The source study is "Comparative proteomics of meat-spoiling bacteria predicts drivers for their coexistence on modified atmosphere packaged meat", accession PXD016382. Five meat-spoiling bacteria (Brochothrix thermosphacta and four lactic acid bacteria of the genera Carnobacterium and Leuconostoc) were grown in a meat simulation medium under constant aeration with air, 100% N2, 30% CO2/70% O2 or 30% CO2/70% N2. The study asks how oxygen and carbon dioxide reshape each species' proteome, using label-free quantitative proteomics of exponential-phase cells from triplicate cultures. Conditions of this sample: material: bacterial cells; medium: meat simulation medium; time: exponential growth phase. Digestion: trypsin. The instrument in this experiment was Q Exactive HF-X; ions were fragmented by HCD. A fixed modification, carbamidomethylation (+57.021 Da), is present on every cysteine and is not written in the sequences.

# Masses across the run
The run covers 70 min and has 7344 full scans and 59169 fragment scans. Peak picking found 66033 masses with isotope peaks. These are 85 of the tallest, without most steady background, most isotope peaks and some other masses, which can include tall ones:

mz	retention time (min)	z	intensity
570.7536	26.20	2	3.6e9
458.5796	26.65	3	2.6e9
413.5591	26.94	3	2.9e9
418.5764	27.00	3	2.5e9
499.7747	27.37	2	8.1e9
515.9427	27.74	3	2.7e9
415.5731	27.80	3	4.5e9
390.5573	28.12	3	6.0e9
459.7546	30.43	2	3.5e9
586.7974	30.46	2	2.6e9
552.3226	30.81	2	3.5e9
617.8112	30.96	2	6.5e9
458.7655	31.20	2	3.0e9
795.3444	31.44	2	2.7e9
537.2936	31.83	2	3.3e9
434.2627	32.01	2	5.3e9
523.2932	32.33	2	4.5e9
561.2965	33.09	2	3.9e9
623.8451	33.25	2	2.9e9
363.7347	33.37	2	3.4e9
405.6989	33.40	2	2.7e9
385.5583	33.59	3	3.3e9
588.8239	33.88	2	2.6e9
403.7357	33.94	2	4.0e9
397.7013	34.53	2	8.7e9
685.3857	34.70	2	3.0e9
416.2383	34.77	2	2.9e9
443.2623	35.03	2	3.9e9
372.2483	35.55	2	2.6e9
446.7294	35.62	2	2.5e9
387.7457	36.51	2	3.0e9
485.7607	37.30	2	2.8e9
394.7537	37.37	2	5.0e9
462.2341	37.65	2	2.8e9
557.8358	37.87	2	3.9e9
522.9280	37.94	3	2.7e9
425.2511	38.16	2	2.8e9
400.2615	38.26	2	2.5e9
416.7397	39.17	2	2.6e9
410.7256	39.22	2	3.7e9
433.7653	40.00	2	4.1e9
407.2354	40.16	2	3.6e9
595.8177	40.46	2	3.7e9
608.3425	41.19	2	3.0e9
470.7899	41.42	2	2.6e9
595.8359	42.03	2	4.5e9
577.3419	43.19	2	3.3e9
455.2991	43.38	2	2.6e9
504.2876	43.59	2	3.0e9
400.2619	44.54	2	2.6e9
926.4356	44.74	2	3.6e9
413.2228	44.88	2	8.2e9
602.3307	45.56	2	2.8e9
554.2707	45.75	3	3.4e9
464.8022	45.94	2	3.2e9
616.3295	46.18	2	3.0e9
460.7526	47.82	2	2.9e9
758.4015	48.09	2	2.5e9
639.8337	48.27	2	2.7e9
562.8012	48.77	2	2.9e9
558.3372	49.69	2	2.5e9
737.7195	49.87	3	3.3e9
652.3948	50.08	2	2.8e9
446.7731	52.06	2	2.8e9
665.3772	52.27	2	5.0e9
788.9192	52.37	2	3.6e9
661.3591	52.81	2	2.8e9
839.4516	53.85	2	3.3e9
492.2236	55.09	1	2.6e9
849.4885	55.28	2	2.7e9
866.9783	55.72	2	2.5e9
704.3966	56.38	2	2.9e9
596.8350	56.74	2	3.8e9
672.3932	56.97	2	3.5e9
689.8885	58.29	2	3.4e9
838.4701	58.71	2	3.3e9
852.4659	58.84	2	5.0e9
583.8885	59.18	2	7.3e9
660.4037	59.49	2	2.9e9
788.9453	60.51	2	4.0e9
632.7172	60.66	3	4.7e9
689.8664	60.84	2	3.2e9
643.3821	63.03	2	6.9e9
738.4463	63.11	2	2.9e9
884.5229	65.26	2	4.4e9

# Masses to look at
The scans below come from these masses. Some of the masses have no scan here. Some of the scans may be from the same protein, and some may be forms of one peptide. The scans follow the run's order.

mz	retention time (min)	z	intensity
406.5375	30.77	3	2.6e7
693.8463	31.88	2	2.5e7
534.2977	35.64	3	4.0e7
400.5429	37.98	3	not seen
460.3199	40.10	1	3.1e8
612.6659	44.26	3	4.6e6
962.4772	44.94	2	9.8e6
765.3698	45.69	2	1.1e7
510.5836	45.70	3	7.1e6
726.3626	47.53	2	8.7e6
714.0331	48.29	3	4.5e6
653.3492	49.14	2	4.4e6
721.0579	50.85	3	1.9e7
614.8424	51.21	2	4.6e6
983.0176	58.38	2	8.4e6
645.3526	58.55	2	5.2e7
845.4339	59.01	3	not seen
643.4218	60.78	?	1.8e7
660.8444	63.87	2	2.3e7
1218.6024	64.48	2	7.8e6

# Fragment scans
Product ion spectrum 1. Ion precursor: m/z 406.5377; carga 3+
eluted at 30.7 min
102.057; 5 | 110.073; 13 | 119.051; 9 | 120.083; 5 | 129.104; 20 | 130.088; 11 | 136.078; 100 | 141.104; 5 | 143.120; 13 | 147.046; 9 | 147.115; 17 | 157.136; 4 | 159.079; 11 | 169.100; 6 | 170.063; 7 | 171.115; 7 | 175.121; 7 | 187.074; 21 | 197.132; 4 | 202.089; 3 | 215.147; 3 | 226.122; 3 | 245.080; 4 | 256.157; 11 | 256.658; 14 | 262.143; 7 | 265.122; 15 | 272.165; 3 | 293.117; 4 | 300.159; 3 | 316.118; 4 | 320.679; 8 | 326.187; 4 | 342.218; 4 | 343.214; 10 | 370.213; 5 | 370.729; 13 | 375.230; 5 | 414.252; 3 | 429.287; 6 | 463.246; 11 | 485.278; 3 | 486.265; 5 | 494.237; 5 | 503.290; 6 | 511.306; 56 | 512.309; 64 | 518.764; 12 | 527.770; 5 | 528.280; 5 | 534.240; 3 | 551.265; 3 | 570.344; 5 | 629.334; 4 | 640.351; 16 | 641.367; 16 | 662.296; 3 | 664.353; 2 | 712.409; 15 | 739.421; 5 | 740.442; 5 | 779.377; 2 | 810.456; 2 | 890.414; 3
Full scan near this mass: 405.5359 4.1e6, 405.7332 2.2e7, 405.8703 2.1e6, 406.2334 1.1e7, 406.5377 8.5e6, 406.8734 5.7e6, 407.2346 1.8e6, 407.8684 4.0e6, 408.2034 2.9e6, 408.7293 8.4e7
Call: YEDAVHQLDK (0.99)
Fragment annotation: [(136.078, "imm Y"), (129.104, "y1-H2O"), (147.115, "y1"), (640.351, "y5"), (265.122, "a2"), (110.073, "imm H"), (518.764, "y9-H2O²⁺"), (130.088, "y1-NH3"), (463.246, "y8²⁺"), (320.679, "y5²⁺"), (262.143, "y2"), (503.290, "y4"), (102.057, "imm E"), (739.421, "y6"), (375.230, "y3"), (486.265, "y4-NH3"), (370.213, "y6²⁺"), (527.770, "y9²⁺"), (316.118, "int(EDA)"), (293.117, "b2"), (485.278, "y4-H2O"), (810.456, "y7")]

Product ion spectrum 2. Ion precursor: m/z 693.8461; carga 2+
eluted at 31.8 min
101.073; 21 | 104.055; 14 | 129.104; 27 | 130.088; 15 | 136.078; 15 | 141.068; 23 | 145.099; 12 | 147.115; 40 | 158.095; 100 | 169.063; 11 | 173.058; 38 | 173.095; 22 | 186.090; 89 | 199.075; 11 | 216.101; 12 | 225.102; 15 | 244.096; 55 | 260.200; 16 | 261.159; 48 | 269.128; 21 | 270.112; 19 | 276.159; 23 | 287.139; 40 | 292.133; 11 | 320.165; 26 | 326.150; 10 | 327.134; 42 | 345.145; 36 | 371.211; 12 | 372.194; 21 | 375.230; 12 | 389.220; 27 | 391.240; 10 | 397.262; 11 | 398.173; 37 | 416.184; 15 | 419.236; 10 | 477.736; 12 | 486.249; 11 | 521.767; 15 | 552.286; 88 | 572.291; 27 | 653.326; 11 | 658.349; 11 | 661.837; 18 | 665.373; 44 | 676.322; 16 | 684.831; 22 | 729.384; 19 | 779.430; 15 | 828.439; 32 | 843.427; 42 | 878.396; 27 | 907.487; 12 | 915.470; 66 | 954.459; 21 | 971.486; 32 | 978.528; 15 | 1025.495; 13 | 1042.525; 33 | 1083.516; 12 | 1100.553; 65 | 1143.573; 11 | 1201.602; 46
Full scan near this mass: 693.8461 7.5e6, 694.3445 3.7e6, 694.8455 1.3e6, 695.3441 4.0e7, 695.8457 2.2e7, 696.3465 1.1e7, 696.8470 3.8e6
Call: NATGQSYIYQNK (0.99)
Fragment annotation: [(158.095, "a2"), (186.090, "b2"), (552.286, "y4"), (915.470, "y7"), (1100.553, "y9"), (261.159, "y2"), (1201.602, "y10"), (665.373, "y5"), (327.134, "b4-NH3"), (147.115, "y1"), (287.139, "b3"), (828.439, "y6"), (389.220, "y3"), (129.104, "y1-H2O"), (173.095, "int(AT)"), (269.128, "b3-H2O"), (372.194, "y3-NH3"), (101.073, "imm Q"), (270.112, "b3-NH3"), (136.078, "imm Y"), (130.088, "y1-NH3"), (371.211, "y3-H2O"), (145.099, "int(AT-CO)"), (216.101, "int(QS)"), (169.063, "b2-NH3"), (292.133, "int(YQ)"), (326.150, "b4-H2O")]

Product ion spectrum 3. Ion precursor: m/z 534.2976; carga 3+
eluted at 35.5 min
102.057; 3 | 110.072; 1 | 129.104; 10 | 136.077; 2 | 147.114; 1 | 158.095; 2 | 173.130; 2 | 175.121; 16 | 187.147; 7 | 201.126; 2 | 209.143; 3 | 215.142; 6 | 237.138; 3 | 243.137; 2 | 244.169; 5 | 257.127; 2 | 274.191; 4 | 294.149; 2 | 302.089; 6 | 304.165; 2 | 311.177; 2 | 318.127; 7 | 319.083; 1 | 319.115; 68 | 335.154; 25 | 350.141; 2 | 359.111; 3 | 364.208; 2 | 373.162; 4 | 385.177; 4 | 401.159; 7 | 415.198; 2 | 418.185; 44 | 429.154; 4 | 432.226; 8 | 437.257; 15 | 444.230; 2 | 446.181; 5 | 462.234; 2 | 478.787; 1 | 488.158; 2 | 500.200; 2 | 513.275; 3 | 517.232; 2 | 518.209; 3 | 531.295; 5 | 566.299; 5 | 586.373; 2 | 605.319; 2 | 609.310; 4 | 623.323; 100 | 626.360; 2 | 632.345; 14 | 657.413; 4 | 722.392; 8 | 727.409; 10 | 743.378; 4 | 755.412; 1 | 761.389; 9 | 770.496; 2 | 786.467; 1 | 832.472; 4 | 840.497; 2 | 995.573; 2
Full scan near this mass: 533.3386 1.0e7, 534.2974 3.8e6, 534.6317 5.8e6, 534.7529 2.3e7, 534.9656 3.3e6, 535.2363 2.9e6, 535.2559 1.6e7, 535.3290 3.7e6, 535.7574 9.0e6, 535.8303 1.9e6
Call: TLKPATDIETVQER (0.99)
Fragment annotation: [(175.121, "y1"), (632.345, "y5"), (727.409, "b7"), (761.389, "y6"), (432.226, "y3"), (187.147, "a2"), (215.142, "b2"), (531.295, "y4"), (743.378, "y6-H2O"), (102.057, "imm E"), (158.095, "y1-NH3"), (304.165, "y2"), (364.208, "b7²⁺"), (840.497, "b8"), (415.198, "y3-NH3")]

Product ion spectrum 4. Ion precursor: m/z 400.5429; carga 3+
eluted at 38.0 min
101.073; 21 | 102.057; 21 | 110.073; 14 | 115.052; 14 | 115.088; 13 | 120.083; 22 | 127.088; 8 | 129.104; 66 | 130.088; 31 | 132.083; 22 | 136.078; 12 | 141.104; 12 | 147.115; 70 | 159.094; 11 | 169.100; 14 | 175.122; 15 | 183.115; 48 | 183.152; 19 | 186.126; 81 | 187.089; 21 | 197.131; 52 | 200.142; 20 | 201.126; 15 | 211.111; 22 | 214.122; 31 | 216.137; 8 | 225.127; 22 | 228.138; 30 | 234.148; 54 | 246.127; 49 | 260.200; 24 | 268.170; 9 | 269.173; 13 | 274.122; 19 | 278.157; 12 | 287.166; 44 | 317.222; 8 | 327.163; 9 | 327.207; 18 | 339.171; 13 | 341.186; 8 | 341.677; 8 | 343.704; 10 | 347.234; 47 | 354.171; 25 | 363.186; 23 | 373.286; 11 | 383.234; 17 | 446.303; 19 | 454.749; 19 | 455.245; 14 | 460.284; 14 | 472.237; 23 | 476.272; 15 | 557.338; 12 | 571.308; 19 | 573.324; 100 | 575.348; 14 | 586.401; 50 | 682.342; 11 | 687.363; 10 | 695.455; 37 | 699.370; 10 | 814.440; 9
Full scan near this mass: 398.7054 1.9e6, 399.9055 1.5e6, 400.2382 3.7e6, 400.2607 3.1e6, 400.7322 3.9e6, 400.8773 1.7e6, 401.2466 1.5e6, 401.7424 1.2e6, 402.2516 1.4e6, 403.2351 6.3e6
Call: SWQVQVGHMK (0.99)
Fragment annotation: [(147.115, "y1"), (129.104, "y1-H2O"), (246.127, "a2"), (130.088, "y1-NH3"), (472.237, "y4"), (101.073, "imm Q"), (274.122, "b2"), (571.308, "y5"), (455.245, "y8-NH3²⁺"), (110.073, "imm H"), (278.157, "y2"), (159.094, "imm W"), (682.342, "y6-NH3"), (699.370, "y6"), (341.677, "y6-NH3²⁺")]

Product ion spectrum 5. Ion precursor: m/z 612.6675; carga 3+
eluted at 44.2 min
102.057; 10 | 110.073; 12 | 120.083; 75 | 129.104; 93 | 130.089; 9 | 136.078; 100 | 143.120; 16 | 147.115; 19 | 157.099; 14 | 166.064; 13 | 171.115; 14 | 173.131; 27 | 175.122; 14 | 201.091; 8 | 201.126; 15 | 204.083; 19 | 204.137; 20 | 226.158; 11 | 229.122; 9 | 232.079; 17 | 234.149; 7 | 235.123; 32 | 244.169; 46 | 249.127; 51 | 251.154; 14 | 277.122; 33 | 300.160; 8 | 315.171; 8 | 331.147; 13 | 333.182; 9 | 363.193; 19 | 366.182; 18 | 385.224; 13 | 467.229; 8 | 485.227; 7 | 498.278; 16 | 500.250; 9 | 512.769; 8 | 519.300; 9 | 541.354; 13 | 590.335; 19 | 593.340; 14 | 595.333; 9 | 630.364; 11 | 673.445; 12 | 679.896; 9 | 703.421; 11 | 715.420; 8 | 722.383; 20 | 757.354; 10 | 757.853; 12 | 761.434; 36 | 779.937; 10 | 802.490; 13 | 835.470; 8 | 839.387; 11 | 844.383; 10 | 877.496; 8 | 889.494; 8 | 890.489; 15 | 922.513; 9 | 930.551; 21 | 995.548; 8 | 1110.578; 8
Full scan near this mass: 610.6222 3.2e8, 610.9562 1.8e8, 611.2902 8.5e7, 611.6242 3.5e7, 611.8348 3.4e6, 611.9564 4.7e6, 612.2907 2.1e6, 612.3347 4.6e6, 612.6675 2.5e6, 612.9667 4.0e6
Call: FEEAVETVQEASVLKR with an M+1 precursor (0.90)
Fragment annotation: [(120.083, "imm F"), (249.127, "a2"), (277.122, "b2"), (930.551, "y8"), (175.122, "y1"), (802.490, "y7"), (673.445, "y6"), (630.364, "y11²⁺"), (779.937, "y14²⁺"), (102.057, "imm E"), (679.896, "y12²⁺"), (300.160, "int(EAV)"), (715.420, "y13²⁺")]

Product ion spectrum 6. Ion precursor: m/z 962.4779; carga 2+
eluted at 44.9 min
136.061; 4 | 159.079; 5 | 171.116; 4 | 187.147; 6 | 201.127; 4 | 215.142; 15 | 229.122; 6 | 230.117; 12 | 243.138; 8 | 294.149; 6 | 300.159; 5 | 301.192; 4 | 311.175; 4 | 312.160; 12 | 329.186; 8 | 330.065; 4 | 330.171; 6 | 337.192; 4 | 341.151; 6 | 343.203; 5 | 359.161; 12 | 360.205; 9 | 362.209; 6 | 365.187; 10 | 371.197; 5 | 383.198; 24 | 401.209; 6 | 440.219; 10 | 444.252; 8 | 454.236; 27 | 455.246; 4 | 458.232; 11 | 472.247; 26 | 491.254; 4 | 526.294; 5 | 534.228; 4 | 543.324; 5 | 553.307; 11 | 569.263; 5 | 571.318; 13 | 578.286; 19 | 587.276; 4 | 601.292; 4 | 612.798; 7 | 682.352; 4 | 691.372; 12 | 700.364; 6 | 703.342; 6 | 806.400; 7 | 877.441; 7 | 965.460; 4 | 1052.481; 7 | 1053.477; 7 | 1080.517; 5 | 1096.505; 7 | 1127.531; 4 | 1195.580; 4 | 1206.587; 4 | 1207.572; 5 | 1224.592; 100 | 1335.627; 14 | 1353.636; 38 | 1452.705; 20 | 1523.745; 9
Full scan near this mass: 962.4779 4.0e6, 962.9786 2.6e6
Call: ELSAAVEPYSADISENTK (0.99)
Fragment annotation: [(1224.592, "y11"), (1353.636, "y12"), (454.236, "b5-H2O"), (472.247, "b5"), (383.198, "b4-H2O"), (1452.705, "y13"), (578.286, "y5"), (215.142, "a2"), (1335.627, "y12-H2O"), (571.318, "b6"), (230.117, "int(SAA)"), (312.160, "b3-H2O"), (691.372, "y6"), (553.307, "b6-H2O"), (1523.745, "y14"), (243.138, "b2"), (329.186, "int(SAAV)"), (444.252, "a5"), (806.400, "y7"), (612.798, "y11²⁺"), (877.441, "y8"), (362.209, "y3"), (401.209, "b4"), (700.364, "b7"), (229.122, "int(VE)"), (330.171, "b3"), (1207.572, "y11-NH3"), (159.079, "int(SA)"), (371.197, "int(AAVE)"), (343.203, "int(LSAA)"), (300.159, "int(AVE)"), (543.324, "a6"), (1206.587, "y11-H2O"), (1127.531, "y10"), (534.228, "int(PYSAD)"), (491.254, "y4"), (682.352, "b7-H2O"), (201.127, "int(LS)"), (171.116, "int(AV)")]

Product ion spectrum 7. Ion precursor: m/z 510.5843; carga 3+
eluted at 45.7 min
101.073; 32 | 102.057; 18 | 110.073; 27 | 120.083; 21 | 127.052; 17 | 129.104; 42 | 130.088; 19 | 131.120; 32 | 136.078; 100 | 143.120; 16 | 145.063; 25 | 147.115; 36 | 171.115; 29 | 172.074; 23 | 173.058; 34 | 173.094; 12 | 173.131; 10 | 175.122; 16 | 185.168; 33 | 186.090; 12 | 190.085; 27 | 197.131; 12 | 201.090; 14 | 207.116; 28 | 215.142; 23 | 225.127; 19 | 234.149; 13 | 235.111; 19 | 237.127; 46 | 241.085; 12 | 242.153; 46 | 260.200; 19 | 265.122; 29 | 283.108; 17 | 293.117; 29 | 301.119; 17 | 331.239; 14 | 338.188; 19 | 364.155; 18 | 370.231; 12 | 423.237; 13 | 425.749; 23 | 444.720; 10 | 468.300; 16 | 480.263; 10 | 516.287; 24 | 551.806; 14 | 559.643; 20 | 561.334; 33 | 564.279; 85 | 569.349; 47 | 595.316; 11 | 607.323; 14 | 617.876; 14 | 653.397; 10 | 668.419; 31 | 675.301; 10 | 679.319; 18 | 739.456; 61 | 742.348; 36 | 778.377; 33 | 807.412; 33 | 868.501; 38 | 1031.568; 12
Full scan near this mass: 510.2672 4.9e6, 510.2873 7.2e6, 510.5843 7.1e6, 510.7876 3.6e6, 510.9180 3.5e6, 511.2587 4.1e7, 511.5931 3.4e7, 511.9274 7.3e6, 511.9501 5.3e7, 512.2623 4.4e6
Call: SKEDQSLGDFFEK (0.90)
Fragment annotation: [(742.348, "y6"), (147.115, "y1"), (120.083, "imm F"), (130.088, "y1-NH3"), (173.094, "b3²⁺"), (675.301, "b6")]

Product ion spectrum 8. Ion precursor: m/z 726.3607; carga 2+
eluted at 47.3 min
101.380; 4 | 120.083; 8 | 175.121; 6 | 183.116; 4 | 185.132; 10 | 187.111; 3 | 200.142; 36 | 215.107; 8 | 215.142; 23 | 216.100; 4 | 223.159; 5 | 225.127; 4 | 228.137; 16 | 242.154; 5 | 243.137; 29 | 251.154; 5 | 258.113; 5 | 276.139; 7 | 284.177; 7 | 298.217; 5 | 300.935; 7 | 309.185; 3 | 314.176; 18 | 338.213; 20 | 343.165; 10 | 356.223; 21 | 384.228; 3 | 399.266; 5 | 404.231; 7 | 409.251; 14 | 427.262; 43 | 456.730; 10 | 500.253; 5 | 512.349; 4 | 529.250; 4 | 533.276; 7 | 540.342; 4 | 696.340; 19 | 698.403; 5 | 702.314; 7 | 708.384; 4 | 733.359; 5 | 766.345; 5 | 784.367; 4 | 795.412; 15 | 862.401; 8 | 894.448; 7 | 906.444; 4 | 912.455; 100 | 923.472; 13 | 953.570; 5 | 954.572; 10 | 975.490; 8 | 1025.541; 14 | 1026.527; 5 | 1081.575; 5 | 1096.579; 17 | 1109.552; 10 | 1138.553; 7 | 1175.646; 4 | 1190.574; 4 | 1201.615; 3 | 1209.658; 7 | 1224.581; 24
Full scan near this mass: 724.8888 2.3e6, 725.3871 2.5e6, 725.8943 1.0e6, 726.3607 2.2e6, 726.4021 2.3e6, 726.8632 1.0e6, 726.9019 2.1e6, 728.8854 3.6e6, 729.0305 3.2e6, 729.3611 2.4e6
Call: NIDWQVYEASAR (0.99)
Fragment annotation: [(200.142, "a2"), (1224.581, "y10"), (696.340, "y6"), (228.137, "b2"), (795.412, "y7"), (923.472, "y8"), (343.165, "b3"), (1109.552, "y9"), (533.276, "y5"), (404.231, "y4"), (175.121, "y1"), (906.444, "y8-NH3"), (529.250, "b4")]
Apparently also in the isolation window: EIIALPISDSEHK (2+, m/z 726.40): b2 243.137, y2 284.177, b3 356.223, b4 427.262, y4 500.253, y6 702.314, y8 912.455, y9 1025.541, y10 1096.579, y11 1209.658

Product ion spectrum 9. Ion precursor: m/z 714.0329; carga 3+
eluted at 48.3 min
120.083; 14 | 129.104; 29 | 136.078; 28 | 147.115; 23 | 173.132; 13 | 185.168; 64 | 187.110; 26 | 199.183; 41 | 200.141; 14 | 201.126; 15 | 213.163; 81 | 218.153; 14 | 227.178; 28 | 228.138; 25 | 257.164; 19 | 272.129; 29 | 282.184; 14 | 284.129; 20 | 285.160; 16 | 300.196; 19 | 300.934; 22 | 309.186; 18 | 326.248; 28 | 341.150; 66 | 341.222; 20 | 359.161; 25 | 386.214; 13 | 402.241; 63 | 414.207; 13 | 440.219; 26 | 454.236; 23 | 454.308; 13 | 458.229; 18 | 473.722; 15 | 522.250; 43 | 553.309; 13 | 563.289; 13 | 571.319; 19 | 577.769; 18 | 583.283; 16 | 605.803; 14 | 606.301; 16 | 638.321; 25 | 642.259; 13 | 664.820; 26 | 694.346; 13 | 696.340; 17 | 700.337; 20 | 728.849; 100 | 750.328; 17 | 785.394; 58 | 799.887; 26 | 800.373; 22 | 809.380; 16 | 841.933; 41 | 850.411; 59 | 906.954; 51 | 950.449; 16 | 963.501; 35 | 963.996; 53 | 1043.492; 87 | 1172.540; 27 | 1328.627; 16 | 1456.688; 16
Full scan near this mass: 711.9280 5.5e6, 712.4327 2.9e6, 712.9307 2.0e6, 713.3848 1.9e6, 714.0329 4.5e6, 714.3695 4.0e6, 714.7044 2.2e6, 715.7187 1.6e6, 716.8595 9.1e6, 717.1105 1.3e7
Call: GDVSVLIGAGVEPHDYEPSAK (0.99)
Fragment annotation: [(728.849, "y14²⁺"), (1043.492, "y9"), (213.163, "int(VL)"), (341.150, "b4-H2O"), (185.168, "int(VL-CO)"), (402.241, "y4"), (785.394, "y15²⁺"), (522.250, "y9²⁺"), (841.933, "y16²⁺"), (199.183, "int(LI-CO)"), (129.104, "y1-H2O"), (272.129, "b3"), (227.178, "int(LI)"), (326.248, "int(VLI)"), (136.078, "imm Y"), (1172.540, "y10"), (664.820, "y12²⁺"), (440.219, "b5-H2O"), (187.110, "int(VS)"), (359.161, "b4"), (228.138, "int(AGV)"), (147.115, "y1"), (700.337, "y13²⁺"), (300.196, "int(SVL)"), (571.319, "b6"), (577.769, "y10-H2O²⁺"), (458.229, "b5"), (285.160, "int(GAGV)"), (1456.688, "y14"), (809.380, "y7"), (1328.627, "y12"), (201.126, "y2-NH3"), (473.722, "y8²⁺"), (218.153, "y2"), (282.184, "int(SVL-H2O)"), (200.141, "y2-H2O"), (553.309, "b6-H2O"), (642.259, "int(PHDYE)"), (694.346, "y6")]

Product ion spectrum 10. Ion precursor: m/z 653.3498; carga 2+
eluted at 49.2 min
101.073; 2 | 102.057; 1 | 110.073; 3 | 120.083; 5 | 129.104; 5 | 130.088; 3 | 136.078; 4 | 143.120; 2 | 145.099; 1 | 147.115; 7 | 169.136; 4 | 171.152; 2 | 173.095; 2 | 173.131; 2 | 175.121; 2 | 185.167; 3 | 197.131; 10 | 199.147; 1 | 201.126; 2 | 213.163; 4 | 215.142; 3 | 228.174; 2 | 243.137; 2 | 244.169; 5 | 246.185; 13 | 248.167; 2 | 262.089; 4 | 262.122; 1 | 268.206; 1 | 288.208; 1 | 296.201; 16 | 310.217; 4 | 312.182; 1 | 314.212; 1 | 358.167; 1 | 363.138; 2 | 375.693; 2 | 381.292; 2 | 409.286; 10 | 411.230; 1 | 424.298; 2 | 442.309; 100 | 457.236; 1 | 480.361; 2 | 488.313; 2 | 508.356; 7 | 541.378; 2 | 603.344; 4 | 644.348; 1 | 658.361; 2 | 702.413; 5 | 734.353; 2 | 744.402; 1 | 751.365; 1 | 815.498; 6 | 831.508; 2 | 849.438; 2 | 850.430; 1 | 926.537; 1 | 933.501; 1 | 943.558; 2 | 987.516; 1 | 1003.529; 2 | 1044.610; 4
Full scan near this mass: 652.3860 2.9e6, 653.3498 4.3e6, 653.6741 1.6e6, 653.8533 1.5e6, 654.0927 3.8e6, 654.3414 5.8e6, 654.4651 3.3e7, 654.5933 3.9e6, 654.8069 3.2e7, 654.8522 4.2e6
Call: GGM[Oxidation]TQLVDELVK (0.99)
Fragment annotation: [(246.185, "y2"), (147.115, "y1"), (815.498, "y7"), (702.413, "y6"), (129.104, "y1-H2O"), (1044.610, "y9"), (262.089, "b3"), (603.344, "y5"), (130.088, "y1-NH3"), (943.558, "y8"), (228.174, "y2-H2O"), (488.313, "y4"), (101.073, "imm Q"), (363.138, "b4"), (102.057, "imm E"), (926.537, "y8-NH3"), (644.348, "precursor-H2O²⁺")]

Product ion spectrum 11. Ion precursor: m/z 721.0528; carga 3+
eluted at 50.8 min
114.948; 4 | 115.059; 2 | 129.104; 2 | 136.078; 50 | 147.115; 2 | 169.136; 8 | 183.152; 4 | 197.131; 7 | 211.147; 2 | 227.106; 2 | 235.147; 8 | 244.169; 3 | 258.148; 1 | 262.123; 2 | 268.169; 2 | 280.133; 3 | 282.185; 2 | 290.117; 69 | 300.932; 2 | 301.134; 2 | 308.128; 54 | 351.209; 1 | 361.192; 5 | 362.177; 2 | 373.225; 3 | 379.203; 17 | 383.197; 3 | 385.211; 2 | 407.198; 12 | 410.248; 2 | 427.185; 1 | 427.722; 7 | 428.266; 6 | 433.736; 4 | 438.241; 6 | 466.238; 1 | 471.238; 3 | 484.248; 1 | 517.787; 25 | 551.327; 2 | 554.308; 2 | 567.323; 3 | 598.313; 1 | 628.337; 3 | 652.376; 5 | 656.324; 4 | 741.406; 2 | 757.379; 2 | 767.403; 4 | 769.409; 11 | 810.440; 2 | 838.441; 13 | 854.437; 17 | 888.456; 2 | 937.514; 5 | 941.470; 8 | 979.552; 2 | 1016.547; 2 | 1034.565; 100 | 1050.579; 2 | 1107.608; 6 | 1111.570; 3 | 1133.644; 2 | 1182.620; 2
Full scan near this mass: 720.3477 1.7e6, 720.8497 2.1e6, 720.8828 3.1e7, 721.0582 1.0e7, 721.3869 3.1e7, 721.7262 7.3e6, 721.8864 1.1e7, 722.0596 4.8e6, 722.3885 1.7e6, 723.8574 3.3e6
Call: YHLNQLPIAGLSPEAEPSPK (0.90)
Fragment annotation: [(136.078, "imm Y"), (854.437, "y8"), (769.409, "b6"), (941.470, "y9"), (427.722, "y8²⁺"), (1107.608, "b10"), (656.324, "b5"), (433.736, "b7²⁺"), (1111.570, "y11"), (628.337, "y6"), (471.238, "y9²⁺"), (244.169, "y2"), (1182.620, "y12"), (554.308, "b10²⁺"), (979.552, "b8"), (757.379, "y7"), (282.185, "int(PIA)"), (410.248, "y4-H2O"), (129.104, "y1-H2O"), (385.211, "b6²⁺"), (147.115, "y1"), (301.134, "b2"), (1050.579, "b9"), (258.148, "int(GLS)"), (427.185, "int(PEAE)")]
Apparently also in the isolation window: GSYVPVADTISGFK (2+, m/z 720.88): b3 308.128, y3 351.209, b4 407.198, y4 438.241, y5 551.327, y6 652.376, y7 767.403, y8 838.441, y9 937.514, y10 1034.565

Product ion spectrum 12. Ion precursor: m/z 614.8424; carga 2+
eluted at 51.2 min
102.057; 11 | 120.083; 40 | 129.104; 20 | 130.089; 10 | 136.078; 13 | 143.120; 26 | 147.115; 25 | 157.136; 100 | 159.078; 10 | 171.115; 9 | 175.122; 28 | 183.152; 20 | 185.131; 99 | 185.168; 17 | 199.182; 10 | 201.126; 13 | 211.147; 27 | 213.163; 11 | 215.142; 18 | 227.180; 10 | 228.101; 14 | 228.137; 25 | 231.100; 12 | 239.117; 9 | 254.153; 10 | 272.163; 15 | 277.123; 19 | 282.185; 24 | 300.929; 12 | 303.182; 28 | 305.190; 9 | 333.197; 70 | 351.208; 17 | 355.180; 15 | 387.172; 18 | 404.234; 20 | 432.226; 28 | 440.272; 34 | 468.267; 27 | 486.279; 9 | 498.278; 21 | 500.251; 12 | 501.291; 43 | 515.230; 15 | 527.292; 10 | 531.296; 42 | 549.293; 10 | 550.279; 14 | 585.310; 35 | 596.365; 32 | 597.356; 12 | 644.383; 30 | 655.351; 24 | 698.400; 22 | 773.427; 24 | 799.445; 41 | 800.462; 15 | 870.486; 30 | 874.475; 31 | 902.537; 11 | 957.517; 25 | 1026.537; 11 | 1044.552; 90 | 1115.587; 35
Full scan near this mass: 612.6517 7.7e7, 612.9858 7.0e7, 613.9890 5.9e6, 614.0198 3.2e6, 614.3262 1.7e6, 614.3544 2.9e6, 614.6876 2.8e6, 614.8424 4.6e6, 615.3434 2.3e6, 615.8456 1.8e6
Call: IASSATLSFGFK (0.99)
Fragment annotation: [(157.136, "a2"), (185.131, "b2"), (1044.552, "y10"), (333.197, "y3-H2O"), (799.445, "y7"), (120.083, "imm F"), (585.310, "y5"), (1115.587, "y11"), (870.486, "y8"), (957.517, "y9"), (147.115, "y1"), (698.400, "y6"), (498.278, "y4"), (129.104, "y1-H2O"), (215.142, "int(TL)"), (351.208, "y3"), (272.163, "b3"), (201.126, "int(LS)"), (1026.537, "y10-H2O"), (254.153, "b3-H2O"), (159.078, "int(AS)"), (549.293, "y11-H2O²⁺"), (130.089, "y1-NH3")]

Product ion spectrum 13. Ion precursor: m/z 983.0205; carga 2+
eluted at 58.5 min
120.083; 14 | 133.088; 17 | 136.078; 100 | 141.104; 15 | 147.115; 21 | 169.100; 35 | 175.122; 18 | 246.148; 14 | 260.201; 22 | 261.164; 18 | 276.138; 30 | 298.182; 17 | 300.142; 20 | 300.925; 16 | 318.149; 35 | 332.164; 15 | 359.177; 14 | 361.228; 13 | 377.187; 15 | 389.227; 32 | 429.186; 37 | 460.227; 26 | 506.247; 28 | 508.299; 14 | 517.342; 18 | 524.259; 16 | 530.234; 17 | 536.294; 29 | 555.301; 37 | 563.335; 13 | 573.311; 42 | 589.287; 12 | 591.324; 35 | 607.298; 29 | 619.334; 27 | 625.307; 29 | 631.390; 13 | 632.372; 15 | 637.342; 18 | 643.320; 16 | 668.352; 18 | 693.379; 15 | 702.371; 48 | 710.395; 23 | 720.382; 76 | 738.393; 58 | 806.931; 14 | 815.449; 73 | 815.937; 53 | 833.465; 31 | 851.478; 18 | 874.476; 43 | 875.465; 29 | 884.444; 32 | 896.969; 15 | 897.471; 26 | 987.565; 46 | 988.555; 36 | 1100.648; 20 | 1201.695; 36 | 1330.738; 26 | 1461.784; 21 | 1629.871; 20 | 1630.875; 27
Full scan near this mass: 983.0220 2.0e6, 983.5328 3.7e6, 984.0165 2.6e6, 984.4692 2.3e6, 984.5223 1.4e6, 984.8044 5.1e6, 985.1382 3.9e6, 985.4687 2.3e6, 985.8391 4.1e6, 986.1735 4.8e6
Call: ATYPAMETLLNENGSILK (0.99)
Fragment annotation: [(136.078, "imm Y"), (815.449, "y15²⁺"), (987.565, "y9"), (874.476, "y8"), (429.186, "int(PAME)"), (1201.695, "y11"), (318.149, "b3-H2O"), (1630.875, "y15 isotope"), (1330.738, "y12"), (897.471, "y16²⁺ isotope"), (260.201, "y2"), (1461.784, "y13"), (147.115, "y1"), (1100.648, "y10"), (1629.871, "y15"), (300.142, "int(PAM)"), (517.342, "y5"), (530.234, "int(PAMET)"), (643.320, "int(PAMETL)"), (332.164, "int(YPA)"), (896.969, "y16²⁺"), (806.931, "y15-NH3²⁺"), (631.390, "y6")]

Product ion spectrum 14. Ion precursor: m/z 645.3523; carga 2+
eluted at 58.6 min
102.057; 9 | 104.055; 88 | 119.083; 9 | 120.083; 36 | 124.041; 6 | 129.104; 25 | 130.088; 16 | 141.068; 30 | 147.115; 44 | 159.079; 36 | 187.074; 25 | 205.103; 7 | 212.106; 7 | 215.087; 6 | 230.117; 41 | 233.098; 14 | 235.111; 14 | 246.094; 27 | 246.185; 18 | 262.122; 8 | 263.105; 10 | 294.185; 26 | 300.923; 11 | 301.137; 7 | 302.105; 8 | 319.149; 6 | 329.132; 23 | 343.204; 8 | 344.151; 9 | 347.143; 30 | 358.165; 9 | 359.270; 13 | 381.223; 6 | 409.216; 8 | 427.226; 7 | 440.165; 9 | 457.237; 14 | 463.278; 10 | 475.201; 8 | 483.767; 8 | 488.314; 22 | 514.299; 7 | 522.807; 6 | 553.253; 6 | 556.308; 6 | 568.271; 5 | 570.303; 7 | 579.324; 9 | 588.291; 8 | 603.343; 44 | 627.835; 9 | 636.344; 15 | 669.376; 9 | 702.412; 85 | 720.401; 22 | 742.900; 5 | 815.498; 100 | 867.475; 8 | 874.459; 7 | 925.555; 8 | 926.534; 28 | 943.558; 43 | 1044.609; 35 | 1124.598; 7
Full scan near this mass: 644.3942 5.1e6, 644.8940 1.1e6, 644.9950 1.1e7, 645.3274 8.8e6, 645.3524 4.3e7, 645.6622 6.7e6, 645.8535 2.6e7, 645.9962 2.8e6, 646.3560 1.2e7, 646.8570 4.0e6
Compared with scan 10, this peptide measures about 15.99 Da lighter. Recurring here: that scan's y1, y2, y4, y5, y6, y7, y8 and y9. Shifted by that mass: scan 10's b3 to 246.094, b4 to 347.143.
Call: GGMTQLVDELVK (0.99)
Fragment annotation: [(815.498, "y7"), (104.055, "imm M"), (702.412, "y6"), (147.115, "y1"), (603.343, "y5"), (943.558, "y8"), (230.117, "int(TQ)"), (1044.609, "y9"), (347.143, "b4"), (926.534, "y8-NH3"), (246.094, "b3"), (129.104, "y1-H2O"), (329.132, "b4-H2O"), (488.314, "y4"), (246.185, "y2"), (130.088, "y1-NH3"), (636.344, "precursor-H2O²⁺"), (457.237, "int(LVDE)"), (233.098, "int(MT)"), (359.270, "y3"), (463.278, "y8-H2O²⁺"), (579.324, "y10-H2O²⁺"), (358.165, "int(DEL)"), (102.057, "imm E"), (344.151, "int(VDE)"), (475.201, "b5"), (925.555, "y8-H2O"), (588.291, "b6"), (343.204, "int(TQL)"), (514.299, "y9-NH3²⁺"), (205.103, "int(MT-CO)"), (212.106, "int(TQ-H2O)"), (215.087, "int(MT-H2O)"), (522.807, "y9²⁺"), (319.149, "a4")]
Apparently also in the isolation window: GEDFFNVEKFPTIDFK (3+, m/z 644.99): b2 187.074, y2 294.185, b3 302.105, y3 409.216, y6 720.401, y7 867.475

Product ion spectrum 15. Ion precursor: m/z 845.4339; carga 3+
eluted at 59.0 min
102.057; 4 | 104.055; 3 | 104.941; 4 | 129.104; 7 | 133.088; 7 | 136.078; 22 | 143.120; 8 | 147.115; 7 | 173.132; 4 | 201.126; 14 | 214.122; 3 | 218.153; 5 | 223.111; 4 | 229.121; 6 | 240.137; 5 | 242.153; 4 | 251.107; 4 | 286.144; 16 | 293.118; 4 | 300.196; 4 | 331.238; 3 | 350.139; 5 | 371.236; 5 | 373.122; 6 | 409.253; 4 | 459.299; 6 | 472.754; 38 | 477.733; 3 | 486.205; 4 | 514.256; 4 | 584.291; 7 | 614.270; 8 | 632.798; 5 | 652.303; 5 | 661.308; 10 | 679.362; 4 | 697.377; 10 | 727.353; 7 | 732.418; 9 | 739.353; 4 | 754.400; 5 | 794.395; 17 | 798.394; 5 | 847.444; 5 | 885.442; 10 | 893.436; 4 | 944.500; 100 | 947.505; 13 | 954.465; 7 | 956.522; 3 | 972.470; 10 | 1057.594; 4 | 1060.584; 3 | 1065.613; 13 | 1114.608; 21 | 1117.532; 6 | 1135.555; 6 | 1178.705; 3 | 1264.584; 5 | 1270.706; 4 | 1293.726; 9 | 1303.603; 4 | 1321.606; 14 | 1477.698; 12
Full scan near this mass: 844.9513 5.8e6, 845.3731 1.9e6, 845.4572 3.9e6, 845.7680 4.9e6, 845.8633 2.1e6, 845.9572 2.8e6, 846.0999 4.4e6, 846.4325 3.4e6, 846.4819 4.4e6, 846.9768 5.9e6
Call: EGLHFIGMSYEGVGIPDCIQLAK (0.99)
Fragment annotation: [(944.500, "y8"), (472.754, "y8²⁺"), (136.078, "imm Y"), (1114.608, "y10"), (286.144, "int(EGV)"), (201.126, "y2-NH3"), (1321.606, "b12"), (1477.698, "b14"), (661.308, "b12²⁺"), (885.442, "b8"), (697.377, "b6"), (972.470, "b9"), (732.418, "y6"), (614.270, "int(PDCIQ)"), (129.104, "y1-H2O"), (147.115, "y1"), (727.353, "int(PDCIQL)"), (584.291, "b5"), (954.465, "b9-H2O"), (459.299, "y4"), (373.122, "int(PDC)"), (1117.532, "b10-H2O"), (218.153, "y2"), (350.139, "int(YEG)"), (847.444, "y7"), (652.303, "b12-H2O²⁺"), (754.400, "b7"), (632.798, "b11²⁺"), (1264.584, "b11"), (102.057, "a1"), (1057.594, "y9"), (739.353, "b14²⁺"), (486.205, "int(IPDC)"), (679.362, "b6-H2O"), (293.118, "int(YE)"), (1303.603, "b12-H2O"), (251.107, "int(SY)"), (242.153, "int(IQ)"), (223.111, "int(SY-CO)"), (1270.706, "y12"), (104.055, "imm M"), (331.238, "y3"), (214.122, "int(GVG)"), (477.733, "b9-H2O²⁺")]

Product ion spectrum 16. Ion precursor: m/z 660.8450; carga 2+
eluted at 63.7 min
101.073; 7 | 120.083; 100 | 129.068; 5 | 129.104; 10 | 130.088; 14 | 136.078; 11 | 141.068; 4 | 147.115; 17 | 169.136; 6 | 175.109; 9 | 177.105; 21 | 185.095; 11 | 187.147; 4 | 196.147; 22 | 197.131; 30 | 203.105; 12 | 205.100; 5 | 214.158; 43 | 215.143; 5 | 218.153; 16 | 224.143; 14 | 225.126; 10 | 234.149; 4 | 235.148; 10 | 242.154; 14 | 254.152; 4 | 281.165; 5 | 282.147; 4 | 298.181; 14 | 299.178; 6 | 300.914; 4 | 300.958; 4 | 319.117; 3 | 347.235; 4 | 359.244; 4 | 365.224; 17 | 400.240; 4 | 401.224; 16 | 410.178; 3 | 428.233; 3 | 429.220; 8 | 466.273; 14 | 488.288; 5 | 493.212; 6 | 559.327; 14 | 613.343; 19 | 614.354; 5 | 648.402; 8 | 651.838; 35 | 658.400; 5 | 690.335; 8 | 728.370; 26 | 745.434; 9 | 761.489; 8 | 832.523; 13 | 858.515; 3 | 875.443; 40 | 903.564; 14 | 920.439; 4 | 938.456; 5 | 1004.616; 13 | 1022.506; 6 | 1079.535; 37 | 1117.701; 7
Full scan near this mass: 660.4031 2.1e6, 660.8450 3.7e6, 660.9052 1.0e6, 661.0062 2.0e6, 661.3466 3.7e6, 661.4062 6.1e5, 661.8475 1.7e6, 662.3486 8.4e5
Call: QLGFFDFTFAK (0.99)
Fragment annotation: [(120.083, "imm F"), (214.158, "a2"), (875.443, "y7"), (1079.535, "y9"), (651.838, "precursor-H2O²⁺"), (728.370, "y6"), (177.105, "int(GF-CO)"), (613.343, "y5"), (365.224, "y3"), (147.115, "y1"), (218.153, "y2"), (224.143, "b2-H2O"), (242.154, "b2"), (130.088, "y1-NH3"), (466.273, "y4"), (225.126, "b2-NH3"), (129.104, "y1-H2O"), (429.220, "b4-NH3"), (690.335, "b6-H2O"), (101.073, "a1"), (299.178, "b3"), (1022.506, "y8"), (938.456, "b8-H2O"), (281.165, "b3-H2O"), (205.100, "int(GF)"), (282.147, "b3-NH3"), (428.233, "b4-H2O"), (410.178, "int(FFD)")]
Apparently also in the isolation window: TTLTAAITTVLSK (2+, m/z 660.40): b2 203.105, y2 234.149, y3 347.235, y6 648.402, y7 761.489, y8 832.523, y9 903.564, y10 1004.616, y11 1117.701

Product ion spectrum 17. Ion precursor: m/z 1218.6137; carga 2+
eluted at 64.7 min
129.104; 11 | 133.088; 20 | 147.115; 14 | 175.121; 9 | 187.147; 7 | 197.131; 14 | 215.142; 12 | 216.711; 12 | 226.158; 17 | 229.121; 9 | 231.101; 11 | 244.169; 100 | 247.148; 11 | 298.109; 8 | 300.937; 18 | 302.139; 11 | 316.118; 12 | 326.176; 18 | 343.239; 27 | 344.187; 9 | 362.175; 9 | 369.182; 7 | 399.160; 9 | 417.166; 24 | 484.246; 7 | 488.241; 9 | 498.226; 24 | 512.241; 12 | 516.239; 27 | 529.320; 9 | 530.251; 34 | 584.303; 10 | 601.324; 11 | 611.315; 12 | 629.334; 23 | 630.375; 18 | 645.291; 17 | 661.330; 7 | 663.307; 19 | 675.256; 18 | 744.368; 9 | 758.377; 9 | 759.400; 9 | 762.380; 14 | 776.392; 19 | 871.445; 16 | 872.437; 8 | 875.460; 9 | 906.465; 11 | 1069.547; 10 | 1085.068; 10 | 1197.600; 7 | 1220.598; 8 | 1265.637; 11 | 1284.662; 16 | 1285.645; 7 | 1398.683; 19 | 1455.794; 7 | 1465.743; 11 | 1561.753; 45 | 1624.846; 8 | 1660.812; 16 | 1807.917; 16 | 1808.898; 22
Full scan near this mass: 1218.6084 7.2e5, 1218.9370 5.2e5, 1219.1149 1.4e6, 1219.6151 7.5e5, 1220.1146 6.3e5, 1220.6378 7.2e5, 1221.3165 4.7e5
Call: ITEADVFVYNSQYFETWVPK (0.99)
Fragment annotation: [(244.169, "y2"), (1561.753, "y12"), (530.251, "b5"), (343.239, "y3"), (417.166, "int(TEAD)"), (1398.683, "y11"), (776.392, "b7"), (326.176, "b3-H2O"), (630.375, "y5"), (226.158, "y2-H2O"), (1660.812, "y13"), (197.131, "b2-H2O"), (147.115, "y1"), (512.241, "b5-H2O"), (316.118, "int(EAD)"), (215.142, "b2"), (611.315, "b6-H2O"), (302.139, "int(TEA)"), (129.104, "y1-H2O"), (247.148, "int(VF)"), (231.101, "int(TE)"), (1069.547, "y8"), (875.460, "b8"), (344.187, "b3"), (362.175, "int(DVF)"), (529.320, "y4"), (758.377, "b7-H2O"), (298.109, "int(EAD-H2O)"), (187.147, "a2"), (1197.600, "y9")]

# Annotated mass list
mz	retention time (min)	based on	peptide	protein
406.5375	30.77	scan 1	YEDAVHQLDK	mutSB
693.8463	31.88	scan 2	NATGQSYIYQNK	hemG
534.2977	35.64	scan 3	TLKPATDIETVQER	mutSB
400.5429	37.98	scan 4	SWQVQVGHMK	mutSB
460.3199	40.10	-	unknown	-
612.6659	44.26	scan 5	FEEAVETVQEASVLKR with an M+1 precursor	mutSB
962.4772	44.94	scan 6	ELSAAVEPYSADISENTK	mutSB
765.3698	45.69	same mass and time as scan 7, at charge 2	SKEDQSLGDFFEK	hemG
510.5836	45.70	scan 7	SKEDQSLGDFFEK	hemG
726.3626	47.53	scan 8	NIDWQVYEASAR	hemG
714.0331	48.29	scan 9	GDVSVLIGAGVEPHDYEPSAK	Zinc ABC transporter substrate-binding protein (A0A1D2LNC8)
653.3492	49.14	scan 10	GGM[Oxidation]TQLVDELVK	hemG
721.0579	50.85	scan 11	YHLNQLPIAGLSPEAEPSPK	Zinc ABC transporter substrate-binding protein (A0A1D2LNC8)
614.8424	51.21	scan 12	IASSATLSFGFK	hemG
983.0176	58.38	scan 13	ATYPAMETLLNENGSILK	hemG
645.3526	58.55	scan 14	GGMTQLVDELVK	hemG
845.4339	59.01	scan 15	EGLHFIGMSYEGVGIPDCIQLAK	hemG
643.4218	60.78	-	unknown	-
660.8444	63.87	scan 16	QLGFFDFTFAK	mutSB
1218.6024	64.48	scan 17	ITEADVFVYNSQYFETWVPK	Zinc ABC transporter substrate-binding protein (A0A1D2LNC8)

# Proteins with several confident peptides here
- Scans 1, 3, 4, 5, 6 and 16: 6 peptides of Endonuclease MutS2 (mutSB, A0A1D2L830). These scans cover residues 33-46, 254-282, 537-552, 665-674 and 716-725 of its 784 residues.
- Scans 2, 7, 8, 10, 12, 13, 14 and 15: 7 peptides of Coproporphyrinogen III oxidase (hemG, A0A1D2L3L6). These scans cover residues 26-37, 82-93, 138-150, 180-197, 221-232, 295-306 and 423-445 of its 451 residues.
- Scans 9, 11 and 17: 3 peptides of Zinc ABC transporter substrate-binding protein (CNY62_05500, A0A1D2LNC8). These scans cover residues 57-77, 82-101 and 235-254 of its 329 residues.